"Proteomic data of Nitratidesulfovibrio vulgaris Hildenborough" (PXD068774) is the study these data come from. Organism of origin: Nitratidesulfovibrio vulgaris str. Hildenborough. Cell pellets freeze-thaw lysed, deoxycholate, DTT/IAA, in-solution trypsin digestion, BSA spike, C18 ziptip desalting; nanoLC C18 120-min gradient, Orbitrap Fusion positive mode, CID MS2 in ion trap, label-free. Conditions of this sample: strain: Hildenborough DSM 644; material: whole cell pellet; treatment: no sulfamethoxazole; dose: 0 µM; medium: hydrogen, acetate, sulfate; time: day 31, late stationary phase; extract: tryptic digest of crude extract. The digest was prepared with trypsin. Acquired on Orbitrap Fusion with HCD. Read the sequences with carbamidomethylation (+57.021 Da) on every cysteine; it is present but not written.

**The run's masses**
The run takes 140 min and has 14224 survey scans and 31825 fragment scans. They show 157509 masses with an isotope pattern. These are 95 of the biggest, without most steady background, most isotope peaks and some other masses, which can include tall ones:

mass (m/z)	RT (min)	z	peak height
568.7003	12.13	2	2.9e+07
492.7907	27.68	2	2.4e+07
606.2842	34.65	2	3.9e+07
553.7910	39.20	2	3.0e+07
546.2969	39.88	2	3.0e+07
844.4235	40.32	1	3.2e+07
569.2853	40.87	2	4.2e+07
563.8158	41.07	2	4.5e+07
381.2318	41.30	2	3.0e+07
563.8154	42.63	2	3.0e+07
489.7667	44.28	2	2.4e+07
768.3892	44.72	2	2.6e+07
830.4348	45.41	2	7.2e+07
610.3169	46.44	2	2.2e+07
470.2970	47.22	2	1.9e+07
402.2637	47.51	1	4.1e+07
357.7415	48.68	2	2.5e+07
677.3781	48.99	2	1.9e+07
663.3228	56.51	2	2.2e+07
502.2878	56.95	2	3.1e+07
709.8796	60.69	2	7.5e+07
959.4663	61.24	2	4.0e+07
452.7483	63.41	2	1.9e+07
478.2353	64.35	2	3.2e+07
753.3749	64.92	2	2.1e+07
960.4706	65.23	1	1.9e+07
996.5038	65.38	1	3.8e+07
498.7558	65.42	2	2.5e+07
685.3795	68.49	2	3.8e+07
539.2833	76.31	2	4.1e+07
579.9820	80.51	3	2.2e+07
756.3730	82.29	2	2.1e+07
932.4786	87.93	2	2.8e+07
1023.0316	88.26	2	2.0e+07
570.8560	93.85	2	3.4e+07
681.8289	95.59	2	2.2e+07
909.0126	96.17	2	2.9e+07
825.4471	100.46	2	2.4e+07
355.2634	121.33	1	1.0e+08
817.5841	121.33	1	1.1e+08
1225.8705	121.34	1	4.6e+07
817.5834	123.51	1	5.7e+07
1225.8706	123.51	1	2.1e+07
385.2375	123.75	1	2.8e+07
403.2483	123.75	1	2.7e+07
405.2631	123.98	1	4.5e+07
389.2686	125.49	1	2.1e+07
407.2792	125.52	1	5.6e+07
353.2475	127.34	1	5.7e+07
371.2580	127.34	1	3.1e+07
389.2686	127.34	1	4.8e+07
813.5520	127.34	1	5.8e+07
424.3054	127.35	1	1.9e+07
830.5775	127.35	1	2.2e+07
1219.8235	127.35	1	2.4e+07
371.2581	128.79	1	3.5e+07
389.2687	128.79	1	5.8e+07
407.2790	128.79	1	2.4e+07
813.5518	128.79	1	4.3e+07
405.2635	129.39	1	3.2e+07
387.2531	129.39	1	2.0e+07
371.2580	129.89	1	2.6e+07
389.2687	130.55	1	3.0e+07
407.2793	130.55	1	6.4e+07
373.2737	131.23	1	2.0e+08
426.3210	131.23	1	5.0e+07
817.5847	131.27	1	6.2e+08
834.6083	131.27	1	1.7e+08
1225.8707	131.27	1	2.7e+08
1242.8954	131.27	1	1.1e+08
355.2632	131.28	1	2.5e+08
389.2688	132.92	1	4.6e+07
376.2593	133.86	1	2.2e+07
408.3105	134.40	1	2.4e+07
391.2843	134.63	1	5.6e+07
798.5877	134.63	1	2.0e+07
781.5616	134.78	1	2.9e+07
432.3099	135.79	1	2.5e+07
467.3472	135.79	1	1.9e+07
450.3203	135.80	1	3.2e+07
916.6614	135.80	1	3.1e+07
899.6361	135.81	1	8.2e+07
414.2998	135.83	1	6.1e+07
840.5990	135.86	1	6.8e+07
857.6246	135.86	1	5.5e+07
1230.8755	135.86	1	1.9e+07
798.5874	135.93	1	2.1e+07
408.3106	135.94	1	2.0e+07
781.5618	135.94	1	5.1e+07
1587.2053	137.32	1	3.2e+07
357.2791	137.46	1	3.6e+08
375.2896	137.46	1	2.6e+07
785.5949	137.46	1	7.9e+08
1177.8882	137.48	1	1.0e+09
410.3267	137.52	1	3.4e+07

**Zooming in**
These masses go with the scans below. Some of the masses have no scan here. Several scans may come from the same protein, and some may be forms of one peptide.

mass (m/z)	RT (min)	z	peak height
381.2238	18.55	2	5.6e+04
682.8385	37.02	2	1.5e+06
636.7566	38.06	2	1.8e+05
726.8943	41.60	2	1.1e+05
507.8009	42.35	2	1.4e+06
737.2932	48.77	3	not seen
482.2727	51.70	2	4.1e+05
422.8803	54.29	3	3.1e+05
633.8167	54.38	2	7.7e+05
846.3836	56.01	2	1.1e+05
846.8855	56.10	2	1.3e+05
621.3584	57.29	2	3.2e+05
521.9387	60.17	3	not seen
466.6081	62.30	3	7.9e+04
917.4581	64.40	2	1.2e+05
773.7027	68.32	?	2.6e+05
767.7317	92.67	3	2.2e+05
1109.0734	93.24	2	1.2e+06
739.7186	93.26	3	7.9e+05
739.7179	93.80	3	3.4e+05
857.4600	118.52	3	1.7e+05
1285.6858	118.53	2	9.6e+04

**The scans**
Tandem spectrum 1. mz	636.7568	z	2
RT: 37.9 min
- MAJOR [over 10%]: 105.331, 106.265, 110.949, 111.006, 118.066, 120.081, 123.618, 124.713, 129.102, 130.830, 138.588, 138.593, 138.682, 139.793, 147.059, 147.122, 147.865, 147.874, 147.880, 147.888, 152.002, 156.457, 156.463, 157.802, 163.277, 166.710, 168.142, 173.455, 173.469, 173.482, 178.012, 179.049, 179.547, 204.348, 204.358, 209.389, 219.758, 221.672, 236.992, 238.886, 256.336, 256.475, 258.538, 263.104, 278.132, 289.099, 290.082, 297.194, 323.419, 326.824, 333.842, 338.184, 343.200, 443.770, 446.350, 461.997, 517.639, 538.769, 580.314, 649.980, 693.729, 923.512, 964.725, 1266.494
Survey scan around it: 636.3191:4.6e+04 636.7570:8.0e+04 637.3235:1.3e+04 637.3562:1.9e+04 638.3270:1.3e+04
Leading candidate: none found

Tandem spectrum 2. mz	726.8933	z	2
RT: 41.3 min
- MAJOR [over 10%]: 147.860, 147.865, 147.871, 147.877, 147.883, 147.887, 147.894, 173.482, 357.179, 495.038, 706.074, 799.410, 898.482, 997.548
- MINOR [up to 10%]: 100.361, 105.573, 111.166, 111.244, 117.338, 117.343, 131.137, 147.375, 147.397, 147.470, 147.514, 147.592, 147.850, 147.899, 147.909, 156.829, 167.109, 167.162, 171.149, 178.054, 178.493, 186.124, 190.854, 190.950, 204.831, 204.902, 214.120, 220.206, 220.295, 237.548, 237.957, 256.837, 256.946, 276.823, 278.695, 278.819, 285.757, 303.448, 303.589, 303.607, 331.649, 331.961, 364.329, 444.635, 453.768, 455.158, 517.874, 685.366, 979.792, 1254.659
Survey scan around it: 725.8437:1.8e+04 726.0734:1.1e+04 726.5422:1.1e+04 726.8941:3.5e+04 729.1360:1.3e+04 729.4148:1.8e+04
Leading candidate: VVADAVVNPQDVAR
Posterior probability: 90%
Competing matches: none in contention
Labelled peaks: a2 at 171.15; y6 at 685.37; y7 at 799.41; y8 at 898.48; y9 at 997.55; y12 at 1254.66

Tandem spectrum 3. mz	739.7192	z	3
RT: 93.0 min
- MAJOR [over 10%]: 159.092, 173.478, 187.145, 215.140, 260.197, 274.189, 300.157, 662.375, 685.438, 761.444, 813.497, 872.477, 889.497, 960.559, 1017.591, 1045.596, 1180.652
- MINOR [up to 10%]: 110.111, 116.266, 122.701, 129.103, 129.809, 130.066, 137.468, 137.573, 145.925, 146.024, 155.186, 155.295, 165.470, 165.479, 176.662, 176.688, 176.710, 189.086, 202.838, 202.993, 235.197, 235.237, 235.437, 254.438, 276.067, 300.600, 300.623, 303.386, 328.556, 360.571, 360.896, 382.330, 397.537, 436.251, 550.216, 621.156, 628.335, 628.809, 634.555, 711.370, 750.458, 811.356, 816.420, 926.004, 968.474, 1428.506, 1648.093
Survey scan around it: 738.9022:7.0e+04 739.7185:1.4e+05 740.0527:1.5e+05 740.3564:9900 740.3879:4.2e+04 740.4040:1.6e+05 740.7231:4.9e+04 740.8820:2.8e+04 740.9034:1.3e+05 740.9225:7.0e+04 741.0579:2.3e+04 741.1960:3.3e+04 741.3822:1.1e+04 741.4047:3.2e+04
Leading candidate: TLLDGQTEQWGVQVSSVELK
Posterior probability: 90%
Competing matches: none in contention
Labelled peaks: y1-H2O at 129.10; W immonium at 159.09; a2 at 187.15; b2 at 215.14; y2 at 260.20; y8-H2O++ at 436.25; b6 at 628.34; y6 at 662.38; b7-H2O at 711.37; y7 at 761.44; y8-NH3 at 872.48; y8 at 889.50; b9-H2O at 968.47; y10 at 1045.60

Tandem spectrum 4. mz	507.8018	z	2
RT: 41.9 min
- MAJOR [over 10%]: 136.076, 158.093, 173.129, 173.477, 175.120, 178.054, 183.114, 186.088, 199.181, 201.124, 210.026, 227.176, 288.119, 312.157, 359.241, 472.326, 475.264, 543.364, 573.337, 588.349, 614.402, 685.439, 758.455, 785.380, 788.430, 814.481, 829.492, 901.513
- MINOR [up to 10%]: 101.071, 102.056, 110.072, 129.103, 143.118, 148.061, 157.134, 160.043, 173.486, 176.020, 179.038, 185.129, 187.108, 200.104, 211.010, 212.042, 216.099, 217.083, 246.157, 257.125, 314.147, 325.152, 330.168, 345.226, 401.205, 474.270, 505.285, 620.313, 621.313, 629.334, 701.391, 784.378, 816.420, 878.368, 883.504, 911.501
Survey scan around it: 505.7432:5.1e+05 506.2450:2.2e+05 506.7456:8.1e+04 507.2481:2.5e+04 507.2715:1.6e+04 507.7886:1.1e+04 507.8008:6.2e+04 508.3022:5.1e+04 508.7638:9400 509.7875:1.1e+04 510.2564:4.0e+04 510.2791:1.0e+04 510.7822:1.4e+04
Leading candidate: LSEAAAIIAR
Posterior probability: 99%
Competing matches: none in contention
Labelled peaks: E immonium at 102.06; int AI-CO at 157.13; y1-NH3 at 158.09; a2 at 173.13; y1 at 175.12; b2-H2O at 183.11; int AI at 185.13; int II-CO at 199.18; b2 at 201.12; int SE at 217.08; int II at 227.18; y2 at 246.16; int SEA at 288.12; b3-H2O at 312.16; b3 at 330.17; y3 at 359.24; b4 at 401.21; y4 at 472.33; y5 at 543.36; y6 at 614.40; y7 at 685.44; y8 at 814.48; y9-H2O at 883.50; y9 at 901.51

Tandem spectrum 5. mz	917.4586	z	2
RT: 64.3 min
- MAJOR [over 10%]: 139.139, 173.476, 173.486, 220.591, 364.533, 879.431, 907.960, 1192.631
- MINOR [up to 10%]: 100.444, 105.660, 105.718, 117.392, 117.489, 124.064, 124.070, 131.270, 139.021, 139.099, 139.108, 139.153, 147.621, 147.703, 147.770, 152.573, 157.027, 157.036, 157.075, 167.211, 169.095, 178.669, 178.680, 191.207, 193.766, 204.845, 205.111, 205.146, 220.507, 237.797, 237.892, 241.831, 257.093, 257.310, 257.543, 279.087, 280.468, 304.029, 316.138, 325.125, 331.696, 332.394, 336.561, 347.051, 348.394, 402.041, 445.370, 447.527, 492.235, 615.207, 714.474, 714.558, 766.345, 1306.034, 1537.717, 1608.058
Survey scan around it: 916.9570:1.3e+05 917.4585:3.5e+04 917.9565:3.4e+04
Leading candidate: unidentified

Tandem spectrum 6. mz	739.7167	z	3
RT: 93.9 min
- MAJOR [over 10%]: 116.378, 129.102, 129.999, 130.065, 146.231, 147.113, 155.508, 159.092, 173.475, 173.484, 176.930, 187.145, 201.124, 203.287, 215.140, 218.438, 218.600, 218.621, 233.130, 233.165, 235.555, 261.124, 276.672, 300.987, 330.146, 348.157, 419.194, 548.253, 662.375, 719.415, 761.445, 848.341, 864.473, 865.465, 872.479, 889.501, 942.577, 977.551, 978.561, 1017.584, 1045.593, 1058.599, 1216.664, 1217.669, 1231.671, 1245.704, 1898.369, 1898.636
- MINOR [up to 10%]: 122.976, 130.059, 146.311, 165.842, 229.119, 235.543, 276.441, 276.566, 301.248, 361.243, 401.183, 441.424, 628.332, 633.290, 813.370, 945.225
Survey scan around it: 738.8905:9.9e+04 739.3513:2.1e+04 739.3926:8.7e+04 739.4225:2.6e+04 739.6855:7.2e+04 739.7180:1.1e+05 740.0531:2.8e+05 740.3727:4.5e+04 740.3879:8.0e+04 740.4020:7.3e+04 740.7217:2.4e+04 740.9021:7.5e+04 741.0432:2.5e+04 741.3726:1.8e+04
Same precursor as scan 3. Recurring here: scan 3's b2, b6, y6, y7, y8 and y10.
Leading candidate: TLLDGQTEQWGVQVSSVELK
Posterior probability: 90%
Competing matches: none in contention
Labelled peaks: y1-H2O at 129.10; y1 at 147.11; W immonium at 159.09; a2 at 187.15; b2 at 215.14; b6 at 628.33; y6 at 662.38; y7 at 761.45; y8-NH3 at 872.48; y8 at 889.50; y10 at 1045.59; y11 at 1231.67

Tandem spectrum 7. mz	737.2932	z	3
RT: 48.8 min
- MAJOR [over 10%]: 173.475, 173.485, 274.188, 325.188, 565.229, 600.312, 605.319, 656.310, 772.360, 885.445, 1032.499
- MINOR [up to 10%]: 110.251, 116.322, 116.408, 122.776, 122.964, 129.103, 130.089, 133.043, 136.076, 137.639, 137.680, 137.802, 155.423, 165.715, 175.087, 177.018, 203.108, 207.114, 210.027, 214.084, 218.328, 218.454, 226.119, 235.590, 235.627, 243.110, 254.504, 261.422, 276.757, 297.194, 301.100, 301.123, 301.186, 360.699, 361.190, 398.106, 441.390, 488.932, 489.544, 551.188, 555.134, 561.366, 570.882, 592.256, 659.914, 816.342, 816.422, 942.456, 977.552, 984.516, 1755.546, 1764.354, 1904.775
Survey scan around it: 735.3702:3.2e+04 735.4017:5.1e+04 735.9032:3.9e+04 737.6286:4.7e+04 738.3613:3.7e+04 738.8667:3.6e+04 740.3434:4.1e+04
Leading candidate: unidentified

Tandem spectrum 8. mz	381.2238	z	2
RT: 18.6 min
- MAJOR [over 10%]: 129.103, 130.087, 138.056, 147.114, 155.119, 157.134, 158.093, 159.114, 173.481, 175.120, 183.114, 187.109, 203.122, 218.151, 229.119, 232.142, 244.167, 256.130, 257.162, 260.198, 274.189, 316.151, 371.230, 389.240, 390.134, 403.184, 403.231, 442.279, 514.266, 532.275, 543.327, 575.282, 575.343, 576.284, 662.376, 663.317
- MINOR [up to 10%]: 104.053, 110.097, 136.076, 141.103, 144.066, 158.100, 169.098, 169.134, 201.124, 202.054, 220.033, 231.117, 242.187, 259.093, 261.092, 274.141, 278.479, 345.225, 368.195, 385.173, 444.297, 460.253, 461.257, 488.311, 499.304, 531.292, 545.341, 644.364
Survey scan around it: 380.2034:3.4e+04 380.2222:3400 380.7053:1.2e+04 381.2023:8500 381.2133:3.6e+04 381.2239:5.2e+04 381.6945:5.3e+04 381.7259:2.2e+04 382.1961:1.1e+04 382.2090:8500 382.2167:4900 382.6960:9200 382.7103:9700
Leading candidate: VSSVELK
Posterior probability: 99%
Competing matches: none in contention
Labelled peaks: y1-H2O at 129.10; y1-NH3 at 130.09; y1 at 147.11; a2 at 159.11; b2-H2O at 169.10; b2 at 187.11; y2-H2O at 242.19; b3-H2O at 256.13; y2 at 260.20; b3 at 274.14; int SVE at 316.15; y3-H2O at 371.23; y3 at 389.24; int SSVE at 403.18; y4 at 488.31; y5 at 575.34; y6-H2O at 644.36; y6 at 662.38

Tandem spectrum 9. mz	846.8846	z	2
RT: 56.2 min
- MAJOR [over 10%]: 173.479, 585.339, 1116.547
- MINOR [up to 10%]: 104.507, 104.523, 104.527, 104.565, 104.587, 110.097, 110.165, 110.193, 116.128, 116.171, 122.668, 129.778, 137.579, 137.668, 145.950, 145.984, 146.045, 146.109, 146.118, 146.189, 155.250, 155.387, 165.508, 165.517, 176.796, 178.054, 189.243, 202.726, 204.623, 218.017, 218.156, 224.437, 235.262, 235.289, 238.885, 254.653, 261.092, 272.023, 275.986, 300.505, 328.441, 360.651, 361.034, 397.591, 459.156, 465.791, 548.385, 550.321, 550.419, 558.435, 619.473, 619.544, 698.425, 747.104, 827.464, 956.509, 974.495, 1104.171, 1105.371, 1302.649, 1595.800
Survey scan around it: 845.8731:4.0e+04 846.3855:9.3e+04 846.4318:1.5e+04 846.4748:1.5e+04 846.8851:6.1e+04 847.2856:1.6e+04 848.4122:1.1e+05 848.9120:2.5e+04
Leading candidate: MEESVCEEIPEAIR with an M+1 precursor
Posterior probability: 99%
Competing matches: none in contention
Labelled peaks: b2 at 261.09; b4-H2O at 459.16; y5 at 585.34; y6 at 698.43; y7 at 827.46; y8 at 956.51; y9 at 1116.55; y11 at 1302.65

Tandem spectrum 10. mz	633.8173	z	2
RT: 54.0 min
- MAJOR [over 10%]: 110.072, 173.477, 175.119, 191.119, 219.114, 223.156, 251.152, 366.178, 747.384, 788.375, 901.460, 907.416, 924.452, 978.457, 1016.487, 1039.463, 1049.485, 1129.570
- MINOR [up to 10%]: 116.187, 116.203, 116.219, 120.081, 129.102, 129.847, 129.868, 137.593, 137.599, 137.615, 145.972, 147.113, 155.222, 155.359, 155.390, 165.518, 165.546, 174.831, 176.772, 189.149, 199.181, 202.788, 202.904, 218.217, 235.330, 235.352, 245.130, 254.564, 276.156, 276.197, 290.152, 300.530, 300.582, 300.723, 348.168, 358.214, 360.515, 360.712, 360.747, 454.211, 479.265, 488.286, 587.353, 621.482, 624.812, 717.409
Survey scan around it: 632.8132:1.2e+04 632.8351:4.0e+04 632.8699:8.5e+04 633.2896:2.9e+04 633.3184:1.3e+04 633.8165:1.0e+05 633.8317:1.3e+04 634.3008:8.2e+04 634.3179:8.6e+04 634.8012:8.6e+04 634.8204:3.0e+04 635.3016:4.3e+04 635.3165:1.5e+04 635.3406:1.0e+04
Leading candidate: HIDLPQEMQR
Posterior probability: 99%
Competing matches: none in contention
Labelled peaks: H immonium at 110.07; y1 at 175.12; a2 at 223.16; b2 at 251.15; b3-H2O at 348.17; b3 at 366.18; b4 at 479.27; precursor-H2O++ at 624.81; y6 at 788.38; y7 at 901.46; y8 at 1016.49; y9 at 1129.57
Apparently also in the isolation window: AFAACCVEALR, charge 2, m/z 634.30; its peaks: b2 at 219.11; b3 at 290.15; y4 at 488.29; y5 at 587.35; y6 at 747.38; y7 at 907.42; y8 at 978.46; y9 at 1049.49

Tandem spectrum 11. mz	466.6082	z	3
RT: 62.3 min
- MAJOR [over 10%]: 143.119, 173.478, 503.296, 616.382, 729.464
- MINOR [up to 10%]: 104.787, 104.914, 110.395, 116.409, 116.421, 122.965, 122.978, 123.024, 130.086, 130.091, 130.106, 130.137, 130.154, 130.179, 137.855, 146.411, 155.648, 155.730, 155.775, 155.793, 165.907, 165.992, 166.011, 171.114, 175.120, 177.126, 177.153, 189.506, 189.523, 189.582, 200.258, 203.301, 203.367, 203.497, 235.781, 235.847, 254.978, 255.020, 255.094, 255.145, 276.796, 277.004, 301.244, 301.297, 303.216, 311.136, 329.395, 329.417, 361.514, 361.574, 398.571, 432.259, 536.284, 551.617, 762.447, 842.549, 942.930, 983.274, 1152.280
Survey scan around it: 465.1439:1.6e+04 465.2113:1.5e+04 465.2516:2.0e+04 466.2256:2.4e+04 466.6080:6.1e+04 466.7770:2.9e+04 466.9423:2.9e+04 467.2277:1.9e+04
Leading candidate: INEAQLILAEKR
Posterior probability: 99%
Competing matches: none in contention
Labelled peaks: y1 at 175.12; y2 at 303.22; y3 at 432.26; y4 at 503.30; y5 at 616.38; y6 at 729.46; y7 at 842.55

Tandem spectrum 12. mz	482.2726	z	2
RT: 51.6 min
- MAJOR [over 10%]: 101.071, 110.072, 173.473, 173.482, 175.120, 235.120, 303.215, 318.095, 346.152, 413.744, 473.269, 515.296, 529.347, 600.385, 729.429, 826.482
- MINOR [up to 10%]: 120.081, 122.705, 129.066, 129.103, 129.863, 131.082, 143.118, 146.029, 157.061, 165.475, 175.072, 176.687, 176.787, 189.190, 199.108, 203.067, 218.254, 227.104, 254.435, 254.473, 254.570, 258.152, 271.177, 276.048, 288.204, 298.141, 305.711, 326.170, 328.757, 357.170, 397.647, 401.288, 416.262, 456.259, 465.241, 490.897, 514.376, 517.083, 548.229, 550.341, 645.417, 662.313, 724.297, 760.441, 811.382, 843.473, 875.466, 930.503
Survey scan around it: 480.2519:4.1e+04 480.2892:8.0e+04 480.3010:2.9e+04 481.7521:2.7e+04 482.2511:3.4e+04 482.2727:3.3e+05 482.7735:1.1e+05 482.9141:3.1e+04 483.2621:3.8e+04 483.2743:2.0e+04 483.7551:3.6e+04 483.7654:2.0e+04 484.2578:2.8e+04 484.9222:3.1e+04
Leading candidate: HPEALQLR
Posterior probability: 99%
Competing matches: none in contention
Labelled peaks: Q immonium at 101.07; H immonium at 110.07; y1 at 175.12; int PE-CO at 199.11; int PE at 227.10; b2 at 235.12; y2-NH3 at 271.18; y2 at 288.20; int PEA at 298.14; b3-H2O at 346.15; y7++ at 413.74; y3 at 416.26; precursor-H2O++ at 473.27; y4 at 529.35; y5 at 600.39; y6 at 729.43; y7 at 826.48

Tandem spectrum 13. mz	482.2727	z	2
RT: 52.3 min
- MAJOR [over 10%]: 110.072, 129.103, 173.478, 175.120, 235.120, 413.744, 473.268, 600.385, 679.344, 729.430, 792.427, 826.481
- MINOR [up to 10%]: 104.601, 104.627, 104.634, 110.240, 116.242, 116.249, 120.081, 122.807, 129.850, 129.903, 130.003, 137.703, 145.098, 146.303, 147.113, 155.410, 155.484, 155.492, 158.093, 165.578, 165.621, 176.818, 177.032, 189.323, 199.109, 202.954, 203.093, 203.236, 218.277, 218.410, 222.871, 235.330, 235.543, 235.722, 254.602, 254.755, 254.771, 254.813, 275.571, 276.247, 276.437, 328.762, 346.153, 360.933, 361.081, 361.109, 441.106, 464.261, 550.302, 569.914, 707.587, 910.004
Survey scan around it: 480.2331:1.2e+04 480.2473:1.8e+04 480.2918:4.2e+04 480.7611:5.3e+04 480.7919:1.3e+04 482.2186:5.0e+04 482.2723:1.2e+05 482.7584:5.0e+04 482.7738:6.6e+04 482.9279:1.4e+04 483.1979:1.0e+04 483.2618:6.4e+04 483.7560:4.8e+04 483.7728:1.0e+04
The same precursor as scan 12. Shared peaks include that scan's b2, y1, y5, y6, y7 and y7++.
Leading candidate: HPEALQLR
Posterior probability: 95%
Competing matches: none in contention
Labelled peaks: H immonium at 110.07; y1-NH3 at 158.09; y1 at 175.12; b2 at 235.12; b3-H2O at 346.15; y7++ at 413.74; precursor-H2O++ at 473.27; y5 at 600.39; y6 at 729.43; y7 at 826.48

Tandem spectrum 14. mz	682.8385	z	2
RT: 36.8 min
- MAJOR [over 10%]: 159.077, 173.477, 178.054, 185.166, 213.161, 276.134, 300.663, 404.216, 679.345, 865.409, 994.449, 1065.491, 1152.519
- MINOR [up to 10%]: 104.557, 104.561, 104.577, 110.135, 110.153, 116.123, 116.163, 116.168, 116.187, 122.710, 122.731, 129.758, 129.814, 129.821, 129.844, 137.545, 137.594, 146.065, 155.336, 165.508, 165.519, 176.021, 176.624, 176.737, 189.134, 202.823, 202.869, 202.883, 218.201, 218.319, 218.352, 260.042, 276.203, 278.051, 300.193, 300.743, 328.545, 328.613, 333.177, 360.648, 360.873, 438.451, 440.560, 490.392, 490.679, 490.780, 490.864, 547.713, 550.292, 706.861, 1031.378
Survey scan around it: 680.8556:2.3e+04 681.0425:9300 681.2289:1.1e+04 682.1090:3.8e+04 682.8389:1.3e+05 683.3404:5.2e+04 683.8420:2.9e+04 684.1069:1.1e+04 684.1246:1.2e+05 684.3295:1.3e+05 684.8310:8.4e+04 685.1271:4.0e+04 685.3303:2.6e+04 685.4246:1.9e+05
Leading candidate: VISAEGEFQAADK
Posterior probability: 99%
Competing matches: none in contention
Labelled peaks: int SA at 159.08; a2 at 185.17; b2 at 213.16; int FQ at 276.13; b3 at 300.19; y3 at 333.18; y4 at 404.22; y6 at 679.35; y8 at 865.41; y9 at 994.45; y10 at 1065.49; y11 at 1152.52

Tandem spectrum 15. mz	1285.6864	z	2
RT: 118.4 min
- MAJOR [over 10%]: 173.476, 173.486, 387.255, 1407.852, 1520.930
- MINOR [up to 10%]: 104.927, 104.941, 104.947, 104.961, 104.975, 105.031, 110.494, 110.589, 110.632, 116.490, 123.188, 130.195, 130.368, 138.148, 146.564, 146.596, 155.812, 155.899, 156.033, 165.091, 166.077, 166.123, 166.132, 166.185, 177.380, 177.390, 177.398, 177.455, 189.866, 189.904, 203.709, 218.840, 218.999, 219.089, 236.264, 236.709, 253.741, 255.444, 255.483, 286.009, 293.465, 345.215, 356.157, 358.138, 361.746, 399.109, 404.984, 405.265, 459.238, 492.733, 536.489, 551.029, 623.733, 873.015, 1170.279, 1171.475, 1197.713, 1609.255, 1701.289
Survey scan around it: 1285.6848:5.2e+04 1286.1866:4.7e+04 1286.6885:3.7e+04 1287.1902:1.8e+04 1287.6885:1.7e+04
Leading candidate: EMSSESNATILPIPLDLLSTLTPK
Posterior probability: 60%
Competing matches: none of these (40%)
Labelled peaks: y3 at 345.22; y11 at 1197.71; y13 at 1407.85; y14 at 1520.93

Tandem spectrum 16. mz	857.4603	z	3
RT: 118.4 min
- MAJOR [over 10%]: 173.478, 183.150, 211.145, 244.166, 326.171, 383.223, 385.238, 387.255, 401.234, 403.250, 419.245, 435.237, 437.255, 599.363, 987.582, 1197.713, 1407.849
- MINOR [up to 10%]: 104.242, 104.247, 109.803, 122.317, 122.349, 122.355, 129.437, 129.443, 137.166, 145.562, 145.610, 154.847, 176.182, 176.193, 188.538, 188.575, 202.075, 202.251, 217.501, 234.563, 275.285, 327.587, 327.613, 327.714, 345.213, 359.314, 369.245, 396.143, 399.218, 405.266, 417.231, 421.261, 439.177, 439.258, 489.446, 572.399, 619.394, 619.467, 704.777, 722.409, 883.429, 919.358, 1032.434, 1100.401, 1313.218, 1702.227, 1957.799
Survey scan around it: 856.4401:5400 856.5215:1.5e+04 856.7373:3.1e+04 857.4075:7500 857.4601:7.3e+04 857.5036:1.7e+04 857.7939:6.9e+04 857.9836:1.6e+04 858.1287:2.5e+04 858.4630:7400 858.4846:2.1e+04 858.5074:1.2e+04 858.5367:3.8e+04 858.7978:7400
Leading candidate: EMSSESNATILPIPLDLLSTLTPK
Posterior probability: 60%
Competing matches: none of these (40%)
Labelled peaks: y2 at 244.17; y3 at 345.21; y11++ at 599.36; b9-H2O at 919.36; y9 at 987.58; b10-H2O at 1032.43; y11 at 1197.71; y13 at 1407.85

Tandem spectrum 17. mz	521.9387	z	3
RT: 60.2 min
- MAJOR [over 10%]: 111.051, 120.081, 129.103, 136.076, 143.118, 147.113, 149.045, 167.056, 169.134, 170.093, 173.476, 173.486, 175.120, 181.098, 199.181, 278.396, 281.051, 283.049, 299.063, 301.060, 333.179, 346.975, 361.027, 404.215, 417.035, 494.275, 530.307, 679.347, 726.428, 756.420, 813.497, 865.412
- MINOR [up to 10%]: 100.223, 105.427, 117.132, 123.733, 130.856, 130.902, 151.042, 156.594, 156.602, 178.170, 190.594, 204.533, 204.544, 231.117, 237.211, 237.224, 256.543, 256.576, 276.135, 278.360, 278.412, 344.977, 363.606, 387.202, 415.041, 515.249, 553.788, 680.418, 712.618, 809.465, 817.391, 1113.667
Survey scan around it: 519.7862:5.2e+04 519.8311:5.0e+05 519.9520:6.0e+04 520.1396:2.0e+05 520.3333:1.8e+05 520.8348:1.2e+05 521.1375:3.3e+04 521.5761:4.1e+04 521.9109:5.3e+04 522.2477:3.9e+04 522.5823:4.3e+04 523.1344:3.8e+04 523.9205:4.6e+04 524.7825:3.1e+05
Against scan 14, the neutral mass is about 199.13 Da heavier. Recurring here: scan 14's y3, y4, y6 and y8.
Leading candidate: AKVISAEGEFQAADK
Posterior probability: 90%
Competing matches: none in contention
Labelled peaks: F immonium at 120.08; y1-H2O at 129.10; y1 at 147.11; y3 at 333.18; y4 at 404.22; y5-NH3 at 515.25; y6 at 679.35; b8 at 756.42; y8 at 865.41

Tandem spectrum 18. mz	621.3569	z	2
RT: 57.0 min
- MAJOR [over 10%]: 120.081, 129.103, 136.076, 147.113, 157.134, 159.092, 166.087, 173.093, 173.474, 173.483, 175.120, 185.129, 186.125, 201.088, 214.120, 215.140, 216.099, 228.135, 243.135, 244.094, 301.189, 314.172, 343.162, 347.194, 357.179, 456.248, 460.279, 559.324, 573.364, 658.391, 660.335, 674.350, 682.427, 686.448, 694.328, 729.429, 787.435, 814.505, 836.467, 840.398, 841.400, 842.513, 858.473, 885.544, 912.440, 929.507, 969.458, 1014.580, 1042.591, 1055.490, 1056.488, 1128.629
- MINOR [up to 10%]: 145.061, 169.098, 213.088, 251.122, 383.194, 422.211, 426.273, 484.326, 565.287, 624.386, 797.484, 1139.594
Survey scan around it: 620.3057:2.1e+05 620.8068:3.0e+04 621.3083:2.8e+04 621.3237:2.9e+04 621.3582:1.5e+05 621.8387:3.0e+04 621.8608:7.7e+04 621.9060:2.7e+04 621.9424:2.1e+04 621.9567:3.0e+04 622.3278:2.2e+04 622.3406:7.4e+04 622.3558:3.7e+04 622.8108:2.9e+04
Against scan 11, this peptide measures about 156.10 Da lighter. Shifted by that mass: scan 11's y2 to 147.11 (y1 here), y4 to 347.19 (y3 here), y5 to 460.28 (y4 here), y6 to 573.36 (y5 here), y7 to 686.45 (y6 here).
Leading candidate: INEAQLILAEK
Posterior probability: 99%
Competing matches: none in contention
Labelled peaks: y1-H2O at 129.10; y1 at 147.11; b2 at 228.14; int LAE at 314.17; y3 at 347.19; b3 at 357.18; int AQLI at 426.27; y4 at 460.28; y5 at 573.36; y6 at 686.45; y7-NH3 at 797.48; y7 at 814.51; y8 at 885.54; y9 at 1014.58; y10 at 1128.63

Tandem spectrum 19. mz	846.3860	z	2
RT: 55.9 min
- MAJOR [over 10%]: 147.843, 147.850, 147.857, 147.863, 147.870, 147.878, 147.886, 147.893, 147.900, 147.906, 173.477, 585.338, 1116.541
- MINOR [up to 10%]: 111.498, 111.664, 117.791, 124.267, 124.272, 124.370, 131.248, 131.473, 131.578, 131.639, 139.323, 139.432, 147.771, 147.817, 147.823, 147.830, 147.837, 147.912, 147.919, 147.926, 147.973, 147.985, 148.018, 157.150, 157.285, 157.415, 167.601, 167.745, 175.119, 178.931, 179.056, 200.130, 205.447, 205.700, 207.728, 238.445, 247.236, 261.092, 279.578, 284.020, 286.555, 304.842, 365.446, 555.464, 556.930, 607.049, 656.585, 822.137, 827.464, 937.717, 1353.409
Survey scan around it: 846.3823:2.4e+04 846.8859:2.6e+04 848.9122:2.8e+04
Leading candidate: MEESVCEEIPEAIR
Posterior probability: 90%
Competing matches: none in contention
Labelled peaks: y1 at 175.12; b2 at 261.09; y5 at 585.34; y7 at 827.46; y9 at 1116.54

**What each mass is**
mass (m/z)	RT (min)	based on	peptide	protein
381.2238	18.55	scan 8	VSSVELK	SPFH domain/Band 7 family protein (Q725R9)
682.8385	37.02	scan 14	VISAEGEFQAADK	SPFH domain/Band 7 family protein (Q725R9)
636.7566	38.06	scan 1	unknown	-
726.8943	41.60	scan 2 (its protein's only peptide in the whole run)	VVADAVVNPQDVAR	acs (rests on one peptide)
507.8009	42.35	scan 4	LSEAAAIIAR	SPFH domain/Band 7 family protein (Q725R9)
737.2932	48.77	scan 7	unknown	-
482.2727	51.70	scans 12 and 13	HPEALQLR	SPFH domain/Band 7 family protein (Q725R9)
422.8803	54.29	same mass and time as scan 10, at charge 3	HIDLPQEMQR	SPFH domain/Band 7 family protein (Q725R9)
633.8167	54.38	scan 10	HIDLPQEMQR	SPFH domain/Band 7 family protein (Q725R9)
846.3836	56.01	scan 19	MEESVCEEIPEAIR	Uncharacterized protein (A0A0H3A7M2)
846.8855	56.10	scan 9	MEESVCEEIPEAIR with an M+1 precursor	Uncharacterized protein (A0A0H3A7M2)
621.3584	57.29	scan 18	INEAQLILAEK	Uncharacterized protein (A0A0H3A7M2)
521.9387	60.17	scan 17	AKVISAEGEFQAADK	SPFH domain/Band 7 family protein (Q725R9)
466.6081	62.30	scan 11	INEAQLILAEKR	Uncharacterized protein (A0A0H3A7M2)
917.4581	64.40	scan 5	unknown	-
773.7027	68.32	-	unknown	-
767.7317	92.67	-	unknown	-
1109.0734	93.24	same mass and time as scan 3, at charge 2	TLLDGQTEQWGVQVSSVELK	SPFH domain/Band 7 family protein (Q725R9)
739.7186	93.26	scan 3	TLLDGQTEQWGVQVSSVELK	SPFH domain/Band 7 family protein (Q725R9)
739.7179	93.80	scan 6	TLLDGQTEQWGVQVSSVELK	SPFH domain/Band 7 family protein (Q725R9)
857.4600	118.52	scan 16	EMSSESNATILPIPLDLLSTLTPK (uncertain)	SPFH domain/Band 7 family protein (Q725R9), if the peptide is right
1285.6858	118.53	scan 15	EMSSESNATILPIPLDLLSTLTPK (uncertain)	SPFH domain/Band 7 family protein (Q725R9), if the peptide is right

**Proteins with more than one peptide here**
- Scans 3, 4, 6, 8, 10, 12, 13, 14 and 17: 7 peptides of SPFH domain/Band 7 family protein (DVU_3355, Q725R9). These scans cover residues 139-168 and 182-214 of its 251 residues. Scans 15 and 16 may belong here too.
- Scans 9, 11, 18 and 19: 3 peptides of Uncharacterized protein (Dvul_1148, A0A0H3A7M2). These scans cover residues 1-26 of its 112 residues.